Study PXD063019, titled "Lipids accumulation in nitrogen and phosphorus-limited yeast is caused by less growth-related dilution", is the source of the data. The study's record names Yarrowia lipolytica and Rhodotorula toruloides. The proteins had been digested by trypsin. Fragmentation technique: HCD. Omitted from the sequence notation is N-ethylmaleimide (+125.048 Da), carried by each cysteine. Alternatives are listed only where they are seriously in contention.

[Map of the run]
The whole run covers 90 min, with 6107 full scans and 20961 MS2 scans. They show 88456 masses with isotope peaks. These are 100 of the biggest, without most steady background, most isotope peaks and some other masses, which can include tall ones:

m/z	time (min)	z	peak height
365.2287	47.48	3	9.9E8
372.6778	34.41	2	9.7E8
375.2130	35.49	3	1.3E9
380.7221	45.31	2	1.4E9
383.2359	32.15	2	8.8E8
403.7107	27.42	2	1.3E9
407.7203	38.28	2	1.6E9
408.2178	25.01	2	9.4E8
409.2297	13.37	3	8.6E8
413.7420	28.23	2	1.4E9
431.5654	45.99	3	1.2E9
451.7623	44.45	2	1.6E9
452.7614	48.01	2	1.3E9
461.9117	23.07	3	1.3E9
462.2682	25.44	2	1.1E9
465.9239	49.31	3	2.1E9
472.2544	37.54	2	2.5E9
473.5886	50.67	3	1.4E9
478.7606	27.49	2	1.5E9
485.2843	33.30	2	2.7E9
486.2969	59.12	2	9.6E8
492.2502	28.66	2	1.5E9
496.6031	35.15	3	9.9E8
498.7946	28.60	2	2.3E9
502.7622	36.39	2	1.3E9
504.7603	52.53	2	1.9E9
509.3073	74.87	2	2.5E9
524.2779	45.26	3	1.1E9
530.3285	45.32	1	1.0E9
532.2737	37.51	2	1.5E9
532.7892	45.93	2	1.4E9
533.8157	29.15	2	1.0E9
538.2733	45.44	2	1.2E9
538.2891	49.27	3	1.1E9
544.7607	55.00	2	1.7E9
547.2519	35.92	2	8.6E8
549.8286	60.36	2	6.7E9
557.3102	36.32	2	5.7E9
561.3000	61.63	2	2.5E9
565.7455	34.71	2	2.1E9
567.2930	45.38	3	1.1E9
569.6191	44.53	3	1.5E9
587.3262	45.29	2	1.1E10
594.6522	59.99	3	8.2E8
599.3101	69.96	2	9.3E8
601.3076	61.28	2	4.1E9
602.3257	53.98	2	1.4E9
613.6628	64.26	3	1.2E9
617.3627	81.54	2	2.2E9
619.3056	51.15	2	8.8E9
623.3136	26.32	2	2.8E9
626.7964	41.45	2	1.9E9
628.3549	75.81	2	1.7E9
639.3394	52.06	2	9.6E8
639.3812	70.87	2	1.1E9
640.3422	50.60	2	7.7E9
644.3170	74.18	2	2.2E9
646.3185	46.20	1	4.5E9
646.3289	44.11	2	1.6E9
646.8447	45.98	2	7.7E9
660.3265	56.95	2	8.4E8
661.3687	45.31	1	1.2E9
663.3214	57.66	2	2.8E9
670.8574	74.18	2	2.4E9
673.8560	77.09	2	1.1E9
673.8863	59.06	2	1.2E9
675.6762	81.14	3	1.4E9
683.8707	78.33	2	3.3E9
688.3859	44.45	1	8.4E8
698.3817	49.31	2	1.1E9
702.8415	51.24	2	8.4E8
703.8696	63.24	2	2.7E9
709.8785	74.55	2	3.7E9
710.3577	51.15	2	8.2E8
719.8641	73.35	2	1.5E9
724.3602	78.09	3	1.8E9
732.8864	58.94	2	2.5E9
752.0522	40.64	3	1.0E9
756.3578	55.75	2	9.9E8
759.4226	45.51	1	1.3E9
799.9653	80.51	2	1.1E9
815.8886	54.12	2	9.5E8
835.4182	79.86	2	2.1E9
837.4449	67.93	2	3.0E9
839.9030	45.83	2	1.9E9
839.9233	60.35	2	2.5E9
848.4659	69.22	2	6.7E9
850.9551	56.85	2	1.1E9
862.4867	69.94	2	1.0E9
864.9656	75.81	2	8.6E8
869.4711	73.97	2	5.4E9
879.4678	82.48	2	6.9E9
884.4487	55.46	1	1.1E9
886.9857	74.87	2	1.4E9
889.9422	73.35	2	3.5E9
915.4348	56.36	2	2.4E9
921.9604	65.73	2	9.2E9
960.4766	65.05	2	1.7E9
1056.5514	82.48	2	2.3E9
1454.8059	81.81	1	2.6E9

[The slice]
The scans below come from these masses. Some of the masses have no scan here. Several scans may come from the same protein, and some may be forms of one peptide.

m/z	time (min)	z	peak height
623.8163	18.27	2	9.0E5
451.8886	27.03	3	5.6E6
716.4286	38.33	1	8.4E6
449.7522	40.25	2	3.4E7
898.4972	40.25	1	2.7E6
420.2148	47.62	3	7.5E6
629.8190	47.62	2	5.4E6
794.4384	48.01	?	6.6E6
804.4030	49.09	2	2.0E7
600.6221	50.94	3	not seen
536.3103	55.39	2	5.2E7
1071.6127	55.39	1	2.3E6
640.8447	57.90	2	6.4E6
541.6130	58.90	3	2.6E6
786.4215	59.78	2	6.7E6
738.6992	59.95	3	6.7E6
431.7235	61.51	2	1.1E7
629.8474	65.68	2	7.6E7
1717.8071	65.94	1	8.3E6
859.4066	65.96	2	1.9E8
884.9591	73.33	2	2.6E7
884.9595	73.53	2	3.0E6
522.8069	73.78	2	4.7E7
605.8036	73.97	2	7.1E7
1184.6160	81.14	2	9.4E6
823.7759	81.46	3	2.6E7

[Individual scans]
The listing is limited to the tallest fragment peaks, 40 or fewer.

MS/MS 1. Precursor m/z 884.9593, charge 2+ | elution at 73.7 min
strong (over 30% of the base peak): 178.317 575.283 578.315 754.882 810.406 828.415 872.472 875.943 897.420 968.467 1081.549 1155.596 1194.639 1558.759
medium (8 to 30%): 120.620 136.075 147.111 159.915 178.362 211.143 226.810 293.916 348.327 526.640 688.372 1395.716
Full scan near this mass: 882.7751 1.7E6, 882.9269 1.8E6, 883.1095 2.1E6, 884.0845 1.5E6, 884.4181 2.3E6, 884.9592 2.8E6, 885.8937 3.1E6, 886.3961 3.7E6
Possible identities:
1) LPYNSLLASSMSSASLK (confident)
Protein: rRNA processing protein Enp2 (Rt10032_c09g3891, A0A511KK82)
Identified fragments: 147.111 -> y1, 810.406 -> y8, 897.420 -> y9, 968.467 -> y10, 1081.549 -> y11, 1194.639 -> y12, 1395.716 -> y14, 1558.759 -> y15, 828.415 -> y16++, 211.143 -> b2, 575.283 -> b5, 688.372 -> b6, 872.472 -> b8, 875.943 -> p-H2O++, 136.075 -> imm. Y

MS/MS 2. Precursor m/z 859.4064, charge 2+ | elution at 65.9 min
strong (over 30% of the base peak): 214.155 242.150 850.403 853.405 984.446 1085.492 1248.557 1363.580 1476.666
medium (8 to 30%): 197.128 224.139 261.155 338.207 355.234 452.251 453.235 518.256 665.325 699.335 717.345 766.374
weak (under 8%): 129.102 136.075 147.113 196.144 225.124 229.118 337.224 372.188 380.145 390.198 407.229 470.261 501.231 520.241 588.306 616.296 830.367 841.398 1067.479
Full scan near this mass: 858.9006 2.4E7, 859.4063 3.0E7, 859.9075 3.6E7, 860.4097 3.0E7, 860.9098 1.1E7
Possible identities:
1) QLIDYTMSTFQENK (confident)
Protein: NADH:ubiquinone reductase (non-electrogenic) (RHTO0S_03e08020g, A0A061AL67)
Identified fragments: 147.113 -> y1, 261.155 -> y2, 390.198 -> y3, 518.256 -> y4, 665.325 -> y5, 766.374 -> y6, 853.405 -> y7, 984.446 -> y8, 1085.492 -> y9, 1248.557 -> y10, 1363.580 -> y11, 1476.666 -> y12, 242.150 -> b2, 355.234 -> b3, 470.261 -> b4, 129.102 -> y1-H2O, 372.188 -> y3-H2O, 501.231 -> y4-NH3, 1067.479 -> y9-H2O, 224.139 -> b2-H2O, 225.124 -> b2-NH3, 337.224 -> b3-H2O, 338.207 -> b3-NH3, 452.251 -> b4-H2O, 453.235 -> b4-NH3, 616.296 -> b5-NH3, 717.345 -> b6-NH3, 214.155 -> a2, 850.403 -> p-H2O++, 229.118 -> ID internal, 380.145 -> DYT internal, 136.075 -> imm. Y

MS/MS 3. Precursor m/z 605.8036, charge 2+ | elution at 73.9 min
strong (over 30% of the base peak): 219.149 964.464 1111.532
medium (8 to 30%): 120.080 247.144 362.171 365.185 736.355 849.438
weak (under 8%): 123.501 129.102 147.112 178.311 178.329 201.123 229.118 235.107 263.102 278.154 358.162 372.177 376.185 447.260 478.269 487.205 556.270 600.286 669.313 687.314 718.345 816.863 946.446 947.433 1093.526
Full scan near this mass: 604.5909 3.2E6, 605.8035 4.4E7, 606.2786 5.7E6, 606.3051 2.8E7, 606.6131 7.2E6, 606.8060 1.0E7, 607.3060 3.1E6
Possible identities:
1) VFDLEELSMK (confident)
Protein: rRNA processing protein Enp2 (Rt10032_c09g3891, A0A511KK82)
Identified fragments: 147.112 -> y1, 278.154 -> y2, 365.185 -> y3, 478.269 -> y4, 736.355 -> y6, 849.438 -> y7, 964.464 -> y8, 1111.532 -> y9, 556.270 -> y9++, 247.144 -> b2, 362.171 -> b3, 129.102 -> y1-H2O, 718.345 -> y6-H2O, 946.446 -> y8-H2O, 947.433 -> y8-NH3, 1093.526 -> y9-H2O, 219.149 -> a2, 201.123 -> LS internal, 229.118 -> DL internal, 235.107 -> FD-CO internal, 263.102 -> FD internal, 358.162 -> DLE internal, 372.177 -> LEE internal, 376.185 -> FDL internal, 487.205 -> DLEE internal, 120.080 -> imm. F

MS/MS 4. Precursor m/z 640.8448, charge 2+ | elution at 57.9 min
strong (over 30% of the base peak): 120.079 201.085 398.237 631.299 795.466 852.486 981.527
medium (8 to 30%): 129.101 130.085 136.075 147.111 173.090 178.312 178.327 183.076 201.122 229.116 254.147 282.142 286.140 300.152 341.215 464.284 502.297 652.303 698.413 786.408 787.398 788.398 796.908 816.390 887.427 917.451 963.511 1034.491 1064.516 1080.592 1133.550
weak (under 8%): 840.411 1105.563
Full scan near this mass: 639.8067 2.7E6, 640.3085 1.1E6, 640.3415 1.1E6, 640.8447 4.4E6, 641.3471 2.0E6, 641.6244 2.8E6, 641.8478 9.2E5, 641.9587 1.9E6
Possible identities:
1) EAVEGPPVDVLR (confident)
Protein: Uncharacterized protein (AAT19DRAFT_14581, A0A2T0A882)
Identified fragments: 502.297 -> y4, 698.413 -> y6, 795.466 -> y7, 398.237 -> y7++, 852.486 -> y8, 981.527 -> y9, 1080.592 -> y10, 201.085 -> b2, 300.152 -> b3, 963.511 -> y9-H2O, 183.076 -> b2-H2O, 282.142 -> b3-H2O, 173.090 -> a2, 201.122 -> VE-CO internal, 229.116 -> VE internal, 286.140 -> VEG internal

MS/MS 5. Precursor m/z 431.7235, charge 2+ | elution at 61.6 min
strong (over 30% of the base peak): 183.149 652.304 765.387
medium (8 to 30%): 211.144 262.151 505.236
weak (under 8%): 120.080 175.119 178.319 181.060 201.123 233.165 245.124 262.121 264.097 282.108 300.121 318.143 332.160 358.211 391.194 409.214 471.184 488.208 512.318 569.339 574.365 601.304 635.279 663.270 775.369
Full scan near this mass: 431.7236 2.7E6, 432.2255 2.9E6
Possible identities:
1) LPFASGDR (doubtful)
Protein: Proteophosphoglycan ppg4 (Rt10032_c17g5816, A0A511KN53), if the peptide is right
Identified fragments: 175.119 -> y1, 505.236 -> y5, 652.304 -> y6, 211.144 -> b2, 358.211 -> b3, 488.208 -> y5-NH3, 635.279 -> y6-NH3, 318.143 -> y6-NH3++, 183.149 -> a2, 120.080 -> imm. F

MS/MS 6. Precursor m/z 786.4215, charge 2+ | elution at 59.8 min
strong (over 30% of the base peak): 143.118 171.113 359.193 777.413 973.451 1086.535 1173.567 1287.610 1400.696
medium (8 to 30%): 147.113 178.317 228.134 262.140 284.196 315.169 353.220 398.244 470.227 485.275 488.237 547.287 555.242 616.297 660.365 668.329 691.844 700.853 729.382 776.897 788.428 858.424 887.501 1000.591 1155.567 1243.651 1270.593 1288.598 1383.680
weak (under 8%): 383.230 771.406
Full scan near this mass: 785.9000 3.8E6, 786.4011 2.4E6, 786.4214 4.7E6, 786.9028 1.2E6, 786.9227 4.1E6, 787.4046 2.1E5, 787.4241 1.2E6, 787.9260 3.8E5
Possible identities:
1) QSLDQIVQLGSQQK (confident)
Protein: RHTO0S15e02432g1_1 (RHTO0S_15e02432g, A0A061BEM5)
Identified fragments: 147.113 -> y1, 547.287 -> y5, 660.365 -> y6, 788.428 -> y7, 887.501 -> y8, 1000.591 -> y9, 1243.651 -> y11, 771.406 -> y7-NH3, 555.242 -> b5-NH3, 668.329 -> b6-NH3, 777.413 -> p-H2O++
Likely co-fragmented peptide: AVLNSLDELQEPDK (2+), giving 171.113 -> b2, 262.140 -> y2, 284.196 -> b3, 359.193 -> y3, 398.244 -> b4, 485.275 -> b5, 488.237 -> y4, 616.297 -> y5, 729.382 -> y6, 858.424 -> y7, 973.451 -> y8, 1086.535 -> y9, 1173.567 -> y10, 1287.610 -> y11, 1400.696 -> y12

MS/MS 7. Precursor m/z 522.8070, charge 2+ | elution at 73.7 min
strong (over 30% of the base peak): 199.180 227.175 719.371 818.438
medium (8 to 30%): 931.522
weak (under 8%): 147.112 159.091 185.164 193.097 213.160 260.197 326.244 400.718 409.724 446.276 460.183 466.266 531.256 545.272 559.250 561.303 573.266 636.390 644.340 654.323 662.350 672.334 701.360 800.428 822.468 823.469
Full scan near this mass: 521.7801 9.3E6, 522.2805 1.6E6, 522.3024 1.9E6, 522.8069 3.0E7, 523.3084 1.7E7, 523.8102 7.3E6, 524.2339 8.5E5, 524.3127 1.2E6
Possible identities:
1) LLVGTDWLK (confident)
Protein: NADH:ubiquinone reductase (non-electrogenic) (RHTO0S_03e08020g, A0A061AL67)
Identified fragments: 147.112 -> y1, 260.197 -> y2, 446.276 -> y3, 561.303 -> y4, 662.350 -> y5, 719.371 -> y6, 818.438 -> y7, 409.724 -> y7++, 931.522 -> y8, 466.266 -> y8++, 227.175 -> b2, 326.244 -> b3, 644.340 -> y5-H2O, 701.360 -> y6-H2O, 800.428 -> y7-H2O, 400.718 -> y7-H2O++, 199.180 -> a2, 185.164 -> LV-CO internal, 213.160 -> LV internal, 460.183 -> GTDW internal, 159.091 -> imm. W

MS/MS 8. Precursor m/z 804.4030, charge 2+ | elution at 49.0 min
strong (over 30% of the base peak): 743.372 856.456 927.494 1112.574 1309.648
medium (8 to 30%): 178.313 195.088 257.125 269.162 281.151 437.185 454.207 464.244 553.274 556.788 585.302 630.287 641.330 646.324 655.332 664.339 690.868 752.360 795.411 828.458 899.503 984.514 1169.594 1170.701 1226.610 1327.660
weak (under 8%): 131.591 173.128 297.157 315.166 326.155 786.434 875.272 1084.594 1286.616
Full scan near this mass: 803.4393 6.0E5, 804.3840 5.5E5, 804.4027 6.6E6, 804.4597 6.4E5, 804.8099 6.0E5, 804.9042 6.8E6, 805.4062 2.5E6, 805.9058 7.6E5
Possible identities:
1) RTEQDLIAGQGGTVY (confident)
Protein: Poly(A) polymerase (FGENESH: predicted gene_9.278, A0A0K3CPF2)
Identified fragments: 281.151 -> y2, 752.360 -> y8, 630.287 -> b5, 743.372 -> b6, 856.456 -> b7, 927.494 -> b8, 984.514 -> b9, 1112.574 -> b10, 556.788 -> b10++, 1169.594 -> b11, 585.302 -> b11++, 1226.610 -> b12, 1327.660 -> b13, 664.339 -> b13++, 1309.648 -> b13-H2O, 655.332 -> b13-H2O++, 828.458 -> a7, 899.503 -> a8, 257.125 -> AGQ internal, 315.166 -> GGTV internal

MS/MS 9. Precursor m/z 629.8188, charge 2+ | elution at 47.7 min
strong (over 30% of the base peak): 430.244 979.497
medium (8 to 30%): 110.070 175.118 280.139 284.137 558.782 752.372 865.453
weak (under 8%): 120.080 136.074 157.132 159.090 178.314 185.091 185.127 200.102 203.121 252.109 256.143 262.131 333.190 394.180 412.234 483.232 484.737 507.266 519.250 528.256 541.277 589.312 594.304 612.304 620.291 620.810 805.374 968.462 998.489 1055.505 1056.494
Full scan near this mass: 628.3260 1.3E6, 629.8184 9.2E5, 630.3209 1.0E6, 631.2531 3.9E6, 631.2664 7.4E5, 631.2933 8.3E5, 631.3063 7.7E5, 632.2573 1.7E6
Possible identities:
1) AAHNIYIWDR (confident)
Protein: WD40-repeat-containing domain protein (AAT19DRAFT_10337, A0A2T0A0F5)
Identified fragments: 175.118 -> y1, 589.312 -> y4, 752.372 -> y5, 865.453 -> y6, 979.497 -> y7, 558.782 -> y8++, 594.304 -> y9++, 280.139 -> b3, 394.180 -> b4, 507.266 -> b5, 262.131 -> b3-H2O, 620.810 -> p-H2O++, 252.109 -> HN internal, 528.256 -> HNIY internal, 110.070 -> imm. H, 136.074 -> imm. Y, 159.090 -> imm. W

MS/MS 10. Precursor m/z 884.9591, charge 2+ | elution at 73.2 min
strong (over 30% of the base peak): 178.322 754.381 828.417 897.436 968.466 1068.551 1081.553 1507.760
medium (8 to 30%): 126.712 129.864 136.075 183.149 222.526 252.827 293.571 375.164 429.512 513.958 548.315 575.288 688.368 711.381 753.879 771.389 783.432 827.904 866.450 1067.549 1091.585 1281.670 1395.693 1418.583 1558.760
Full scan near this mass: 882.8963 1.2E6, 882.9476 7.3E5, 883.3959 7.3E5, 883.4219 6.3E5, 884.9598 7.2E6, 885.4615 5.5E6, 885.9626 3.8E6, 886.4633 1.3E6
The same precursor as scan 1 and at about the same time. The peaks in common include that scan's b5, b6, y9, y10, y11, y14, y15 and y16++.
Possible identities:
1) LPYNSLLASSMSSASLK (confident)
Protein: rRNA processing protein Enp2 (Rt10032_c09g3891, A0A511KK82)
Identified fragments: 897.436 -> y9, 968.466 -> y10, 1081.553 -> y11, 1281.670 -> y13, 1395.693 -> y14, 1558.760 -> y15, 828.417 -> y16++, 575.288 -> b5, 688.368 -> b6, 771.389 -> y15-NH3++, 783.432 -> b7-H2O, 183.149 -> a2, 375.164 -> PYN internal, 136.075 -> imm. Y

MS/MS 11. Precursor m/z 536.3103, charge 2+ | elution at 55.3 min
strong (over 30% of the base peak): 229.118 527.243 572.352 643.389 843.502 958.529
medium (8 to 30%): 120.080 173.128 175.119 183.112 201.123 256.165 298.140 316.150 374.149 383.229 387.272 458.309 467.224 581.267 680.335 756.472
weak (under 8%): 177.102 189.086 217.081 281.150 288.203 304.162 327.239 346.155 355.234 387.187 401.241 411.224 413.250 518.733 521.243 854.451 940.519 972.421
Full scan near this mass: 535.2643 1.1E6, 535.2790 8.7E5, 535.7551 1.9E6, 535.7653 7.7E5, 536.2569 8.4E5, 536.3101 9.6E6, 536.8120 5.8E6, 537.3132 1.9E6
Possible identities:
1) LDSLANAVIR (confident)
Protein: NADH:ubiquinone reductase (non-electrogenic) (RHTO0S_03e08020g, A0A061AL67)
Identified fragments: 175.119 -> y1, 288.203 -> y2, 387.272 -> y3, 458.309 -> y4, 572.352 -> y5, 643.389 -> y6, 756.472 -> y7, 843.502 -> y8, 958.529 -> y9, 229.118 -> b2, 316.150 -> b3, 413.250 -> y8-H2O++, 940.519 -> y9-H2O, 298.140 -> b3-H2O, 411.224 -> b4-H2O, 201.123 -> a2, 387.187 -> DSLA internal

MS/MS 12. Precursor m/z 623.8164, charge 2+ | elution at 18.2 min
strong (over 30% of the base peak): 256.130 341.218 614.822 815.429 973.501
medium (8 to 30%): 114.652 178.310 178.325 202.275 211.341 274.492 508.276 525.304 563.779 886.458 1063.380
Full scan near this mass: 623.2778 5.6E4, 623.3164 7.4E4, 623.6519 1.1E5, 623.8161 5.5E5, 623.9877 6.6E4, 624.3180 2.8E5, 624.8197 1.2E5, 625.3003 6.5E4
Possible identities:
1) SSVSATTSNAPPK (fairly confident)
Protein: NADH:ubiquinone reductase (non-electrogenic) (RHTO0S_03e08020g, A0A061AL67)
Identified fragments: 341.218 -> y3, 815.429 -> y8, 886.458 -> y9, 973.501 -> y10, 256.130 -> b3-H2O, 614.822 -> p-H2O++

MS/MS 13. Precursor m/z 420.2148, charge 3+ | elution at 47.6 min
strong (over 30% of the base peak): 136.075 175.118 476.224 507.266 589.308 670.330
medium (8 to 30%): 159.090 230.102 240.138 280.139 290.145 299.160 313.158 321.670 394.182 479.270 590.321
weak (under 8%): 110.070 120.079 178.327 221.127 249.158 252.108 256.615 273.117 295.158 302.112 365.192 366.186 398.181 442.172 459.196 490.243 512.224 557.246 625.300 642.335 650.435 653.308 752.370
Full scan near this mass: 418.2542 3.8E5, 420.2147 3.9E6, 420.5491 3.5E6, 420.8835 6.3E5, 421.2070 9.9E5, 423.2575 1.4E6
Same neutral mass as scan 9, in a different charge state and at about the same time. The peaks in common include that scan's b3, b4, b5, y1, y4 and y5.
Possible identities:
1) AAHNIYIWDR (confident)
Protein: WD40-repeat-containing domain protein (AAT19DRAFT_10337, A0A2T0A0F5)
Identified fragments: 175.118 -> y1, 290.145 -> y2, 476.224 -> y3, 589.308 -> y4, 295.158 -> y4++, 752.370 -> y5, 280.139 -> b3, 394.182 -> b4, 507.266 -> b5, 670.330 -> b6, 273.117 -> y2-NH3, 459.196 -> y3-NH3, 230.102 -> y3-NH3++, 490.243 -> b5-NH3, 653.308 -> b6-NH3, 366.186 -> a4, 479.270 -> a5, 642.335 -> a6, 252.108 -> HN internal, 302.112 -> WD internal, 365.192 -> HNI internal, 110.070 -> imm. H, 136.075 -> imm. Y, 159.090 -> imm. W

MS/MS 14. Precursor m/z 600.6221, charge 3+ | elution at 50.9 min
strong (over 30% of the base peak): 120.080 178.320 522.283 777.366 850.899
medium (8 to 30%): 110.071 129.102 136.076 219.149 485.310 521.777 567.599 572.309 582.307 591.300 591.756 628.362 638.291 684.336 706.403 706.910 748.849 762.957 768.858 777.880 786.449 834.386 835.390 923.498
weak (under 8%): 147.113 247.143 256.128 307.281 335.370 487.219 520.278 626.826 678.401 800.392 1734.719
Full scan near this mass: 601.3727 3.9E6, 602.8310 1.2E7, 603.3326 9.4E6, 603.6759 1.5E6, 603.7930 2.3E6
Possible identities:
1) VFGEDAEEHGDIVLRN (confident)
Protein: purine-nucleoside phosphorylase (AAT19DRAFT_16276, A0A2T0A691)
Identified fragments: 786.449 -> y7, 923.498 -> y8, 591.300 -> y10++, 626.826 -> y11++, 684.336 -> y12++, 748.849 -> y13++, 777.366 -> y14++, 850.899 -> y15++, 567.599 -> y15+++, 247.143 -> b2, 768.858 -> y14-NH3++, 219.149 -> a2, 110.071 -> imm. H, 120.080 -> imm. F

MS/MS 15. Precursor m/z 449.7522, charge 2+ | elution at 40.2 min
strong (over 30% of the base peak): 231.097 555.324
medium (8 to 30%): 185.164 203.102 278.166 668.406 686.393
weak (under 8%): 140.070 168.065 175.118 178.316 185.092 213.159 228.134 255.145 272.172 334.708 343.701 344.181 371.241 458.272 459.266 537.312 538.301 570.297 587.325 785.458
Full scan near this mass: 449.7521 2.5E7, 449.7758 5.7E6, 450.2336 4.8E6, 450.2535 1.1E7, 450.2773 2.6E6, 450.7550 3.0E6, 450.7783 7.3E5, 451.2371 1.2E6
Possible identities:
1) TEIPSVPR (confident)
Protein: TBP-associated factor 6 (RHTO0S_07e08306g, A0A061B0U2)
Identified fragments: 175.118 -> y1, 272.172 -> y2, 371.241 -> y3, 458.272 -> y4, 555.324 -> y5, 278.166 -> y5++, 668.406 -> y6, 334.708 -> y6++, 231.097 -> b2, 344.181 -> b3, 255.145 -> y2-NH3, 537.312 -> y5-H2O, 538.301 -> y5-NH3, 203.102 -> a2, 185.092 -> PS internal

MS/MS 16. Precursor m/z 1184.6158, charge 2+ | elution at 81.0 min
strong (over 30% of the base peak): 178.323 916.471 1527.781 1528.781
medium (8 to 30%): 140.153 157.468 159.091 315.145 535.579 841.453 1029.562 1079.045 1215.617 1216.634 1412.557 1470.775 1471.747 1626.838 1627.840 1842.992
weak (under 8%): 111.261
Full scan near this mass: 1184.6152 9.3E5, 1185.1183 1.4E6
Possible identities:
1) LVWQSQVGPSAWLGPQTSDAIK (fairly confident)
Protein: Cation-transporting ATPase (AAT19DRAFT_16275, A0A2T0A679)
Identified fragments: 916.471 -> y9, 1029.562 -> y10, 1215.617 -> y11, 1470.775 -> y14, 1527.781 -> y15, 1626.838 -> y16, 841.453 -> b7, 315.145 -> WQ internal, 159.091 -> imm. W, 1528.781 -> y15 13C, 1627.840 -> y16 13C

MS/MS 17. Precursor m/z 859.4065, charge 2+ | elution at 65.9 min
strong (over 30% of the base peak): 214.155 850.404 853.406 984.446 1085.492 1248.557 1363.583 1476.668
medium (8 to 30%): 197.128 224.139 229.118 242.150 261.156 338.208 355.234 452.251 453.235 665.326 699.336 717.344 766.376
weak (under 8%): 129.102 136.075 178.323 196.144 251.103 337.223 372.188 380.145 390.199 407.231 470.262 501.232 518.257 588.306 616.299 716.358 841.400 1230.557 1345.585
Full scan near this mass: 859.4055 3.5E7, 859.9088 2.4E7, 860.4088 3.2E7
The same precursor as scan 2 and at about the same time. Recurring here: that scan's y5, y6, y7, y8, y9, y10, y11 and y12.
Possible identities:
1) QLIDYTMSTFQENK (confident)
Protein: NADH:ubiquinone reductase (non-electrogenic) (RHTO0S_03e08020g, A0A061AL67)
Identified fragments: 261.156 -> y2, 390.199 -> y3, 518.257 -> y4, 665.326 -> y5, 766.376 -> y6, 853.406 -> y7, 984.446 -> y8, 1085.492 -> y9, 1248.557 -> y10, 1363.583 -> y11, 1476.668 -> y12, 242.150 -> b2, 355.234 -> b3, 470.262 -> b4, 129.102 -> y1-H2O, 372.188 -> y3-H2O, 501.232 -> y4-NH3, 1230.557 -> y10-H2O, 1345.585 -> y11-H2O, 224.139 -> b2-H2O, 337.223 -> b3-H2O, 338.208 -> b3-NH3, 452.251 -> b4-H2O, 453.235 -> b4-NH3, 616.299 -> b5-NH3, 716.358 -> b6-H2O, 717.344 -> b6-NH3, 214.155 -> a2, 850.404 -> p-H2O++, 229.118 -> ID internal, 380.145 -> DYT internal, 136.075 -> imm. Y

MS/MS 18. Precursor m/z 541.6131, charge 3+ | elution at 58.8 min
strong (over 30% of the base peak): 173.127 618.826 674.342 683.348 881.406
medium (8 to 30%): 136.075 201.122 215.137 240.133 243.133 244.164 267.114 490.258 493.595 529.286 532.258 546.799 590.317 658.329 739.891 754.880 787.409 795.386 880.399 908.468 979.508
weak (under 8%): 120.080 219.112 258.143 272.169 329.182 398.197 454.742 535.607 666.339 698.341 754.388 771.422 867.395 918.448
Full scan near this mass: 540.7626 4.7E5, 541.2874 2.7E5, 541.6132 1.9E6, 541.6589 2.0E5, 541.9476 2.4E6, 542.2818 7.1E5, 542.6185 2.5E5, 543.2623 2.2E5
Possible identities:
1) GSIEGSIALHEWAPR (confident)
Protein: BY PROTMAP: gi|472582587|gb|EMS20265.1| WD repeat protein [Rhodosporidium toruloides NP11] gi|647399093|emb|CDR43533.1| RHTO0S08e02740g1_1 [Rhodosporidium toruloides] (FGENESH: predicted gene_5.367, A0A0K3CIB8)
Identified fragments: 272.169 -> y2, 529.286 -> y4, 658.329 -> y5, 795.386 -> y6, 398.197 -> y6++, 908.468 -> y7, 454.742 -> y7++, 979.508 -> y8, 490.258 -> y8++, 546.799 -> y9++, 590.317 -> y10++, 618.826 -> y11++, 683.348 -> y12++, 739.891 -> y13++, 493.595 -> y13+++, 258.143 -> b3, 674.342 -> y12-H2O++, 240.133 -> b3-H2O, 535.607 -> p-H2O+++, 173.127 -> SI-CO internal, 201.122 -> SI internal, 215.137 -> IE-CO internal, 243.133 -> IE internal, 329.182 -> GSIA internal

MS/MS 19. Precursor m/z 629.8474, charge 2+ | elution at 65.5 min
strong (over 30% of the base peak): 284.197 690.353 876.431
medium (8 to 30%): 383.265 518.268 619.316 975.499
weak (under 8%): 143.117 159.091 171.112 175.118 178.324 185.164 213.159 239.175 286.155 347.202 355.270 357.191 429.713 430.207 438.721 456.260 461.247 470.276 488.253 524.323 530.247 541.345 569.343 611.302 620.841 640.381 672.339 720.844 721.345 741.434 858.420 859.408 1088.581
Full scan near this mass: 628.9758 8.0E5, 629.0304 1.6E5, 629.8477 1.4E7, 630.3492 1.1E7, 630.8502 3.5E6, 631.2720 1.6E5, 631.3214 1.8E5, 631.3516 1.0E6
Possible identities:
1) GLLVWATGNTAR (confident)
Protein: NADH:ubiquinone reductase (non-electrogenic) (RHTO0S_03e08020g, A0A061AL67)
Identified fragments: 175.118 -> y1, 347.202 -> y3, 461.247 -> y4, 518.268 -> y5, 619.316 -> y6, 690.353 -> y7, 876.431 -> y8, 438.721 -> y8++, 975.499 -> y9, 488.253 -> y9++, 1088.581 -> y10, 171.112 -> b2, 284.197 -> b3, 383.265 -> b4, 569.343 -> b5, 640.381 -> b6, 741.434 -> b7, 672.339 -> y7-H2O, 858.420 -> y8-H2O, 859.408 -> y8-NH3, 429.713 -> y8-H2O++, 430.207 -> y8-NH3++, 143.117 -> a2, 355.270 -> a4, 541.345 -> a5, 620.841 -> p-H2O++, 185.164 -> LV-CO internal, 213.159 -> LV internal, 286.155 -> VW internal, 357.191 -> VWA internal, 470.276 -> LVWA internal, 159.091 -> imm. W

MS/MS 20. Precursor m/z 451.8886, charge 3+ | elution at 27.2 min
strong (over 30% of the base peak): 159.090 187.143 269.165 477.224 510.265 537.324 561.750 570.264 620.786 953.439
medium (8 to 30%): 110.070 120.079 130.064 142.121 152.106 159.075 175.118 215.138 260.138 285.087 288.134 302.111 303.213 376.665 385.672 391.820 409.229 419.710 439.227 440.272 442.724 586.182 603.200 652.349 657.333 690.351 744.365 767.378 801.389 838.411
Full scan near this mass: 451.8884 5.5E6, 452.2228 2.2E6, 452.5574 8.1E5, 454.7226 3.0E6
Possible identities:
1) LTWDADDPHRK (confident)
Protein: Uncharacterized protein (AAT19DRAFT_14581, A0A2T0A882)
Identified fragments: 303.213 -> y2, 440.272 -> y3, 537.324 -> y4, 269.165 -> y4++, 652.349 -> y5, 767.378 -> y6, 838.411 -> y7, 419.710 -> y7++, 953.439 -> y8, 477.224 -> y8++, 570.264 -> y9++, 620.786 -> y10++, 215.138 -> b2, 561.750 -> y9-NH3++, 187.143 -> a2, 260.138 -> TW-CO internal, 288.134 -> TW internal, 302.111 -> WD internal, 110.070 -> imm. H, 159.090 -> imm. W

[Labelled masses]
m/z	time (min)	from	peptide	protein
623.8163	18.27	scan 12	SSVSATTSNAPPK	NADH:ubiquinone reductase (non-electrogenic) (A0A061AL67)
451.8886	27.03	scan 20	LTWDADDPHRK	Uncharacterized protein (A0A2T0A882)
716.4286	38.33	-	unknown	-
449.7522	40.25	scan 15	TEIPSVPR	TBP-associated factor 6 (A0A061B0U2)
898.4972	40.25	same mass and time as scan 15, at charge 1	TEIPSVPR	TBP-associated factor 6 (A0A061B0U2)
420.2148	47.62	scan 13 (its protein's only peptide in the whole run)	AAHNIYIWDR	WD40-repeat-containing domain protein (A0A2T0A0F5) (rests on one peptide)
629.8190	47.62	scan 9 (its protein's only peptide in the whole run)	AAHNIYIWDR	WD40-repeat-containing domain protein (A0A2T0A0F5) (rests on one peptide)
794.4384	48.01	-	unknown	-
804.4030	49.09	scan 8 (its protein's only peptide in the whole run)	RTEQDLIAGQGGTVY	Poly(A) polymerase (A0A0K3CPF2) (rests on one peptide)
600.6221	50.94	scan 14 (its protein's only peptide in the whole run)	VFGEDAEEHGDIVLRN	purine-nucleoside phosphorylase (A0A2T0A691) (rests on one peptide)
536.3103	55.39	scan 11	LDSLANAVIR	NADH:ubiquinone reductase (non-electrogenic) (A0A061AL67)
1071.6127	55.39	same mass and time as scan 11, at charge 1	LDSLANAVIR	NADH:ubiquinone reductase (non-electrogenic) (A0A061AL67)
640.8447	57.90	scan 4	EAVEGPPVDVLR	Uncharacterized protein (A0A2T0A882)
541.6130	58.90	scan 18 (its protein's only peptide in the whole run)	GSIEGSIALHEWAPR	BY PROTMAP: gi|472582587|gb|EMS20265.1| WD repeat protein [Rhodosporidium toruloides NP11] gi|647399093|emb|CDR43533.1| RHTO0S08e02740g1_1 [Rhodosporidium toruloides] (A0A0K3CIB8) (rests on one peptide)
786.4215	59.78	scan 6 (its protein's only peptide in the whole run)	QSLDQIVQLGSQQK	RHTO0S15e02432g1_1 (A0A061BEM5) (rests on one peptide)
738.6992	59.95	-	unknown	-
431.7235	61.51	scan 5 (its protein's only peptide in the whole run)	LPFASGDR (only a guess)	Proteophosphoglycan ppg4 (A0A511KN53), if the peptide is right (rests on one peptide)
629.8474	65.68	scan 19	GLLVWATGNTAR	NADH:ubiquinone reductase (non-electrogenic) (A0A061AL67)
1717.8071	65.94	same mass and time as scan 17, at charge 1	QLIDYTMSTFQENK	NADH:ubiquinone reductase (non-electrogenic) (A0A061AL67)
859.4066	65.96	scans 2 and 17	QLIDYTMSTFQENK	NADH:ubiquinone reductase (non-electrogenic) (A0A061AL67)
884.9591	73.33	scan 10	LPYNSLLASSMSSASLK	rRNA processing protein Enp2 (A0A511KK82)
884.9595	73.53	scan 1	LPYNSLLASSMSSASLK	rRNA processing protein Enp2 (A0A511KK82)
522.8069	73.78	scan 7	LLVGTDWLK	NADH:ubiquinone reductase (non-electrogenic) (A0A061AL67)
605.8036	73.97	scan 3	VFDLEELSMK	rRNA processing protein Enp2 (A0A511KK82)
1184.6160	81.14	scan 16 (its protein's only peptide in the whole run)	LVWQSQVGPSAWLGPQTSDAIK	Cation-transporting ATPase (A0A2T0A679) (rests on one peptide)
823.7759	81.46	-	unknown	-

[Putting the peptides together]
- Scans 1, 3 and 10: 2 peptides of rRNA processing protein Enp2 (Rt10032_c09g3891, A0A511KK82). These scans cover residues 92-101 and 256-272 of its 840 residues.
- Scans 2, 7, 11, 12, 17 and 19: 5 peptides of NADH:ubiquinone reductase (non-electrogenic) (RHTO0S_03e08020g, A0A061AL67). These scans cover residues 70-82, 364-377, 409-420, 509-518 and 578-586 of its 597 residues.
- Scans 4 and 20: 2 peptides of Uncharacterized protein (AAT19DRAFT_14581, A0A2T0A882). These scans cover residues 292-303 and 451-461 of its 886 residues.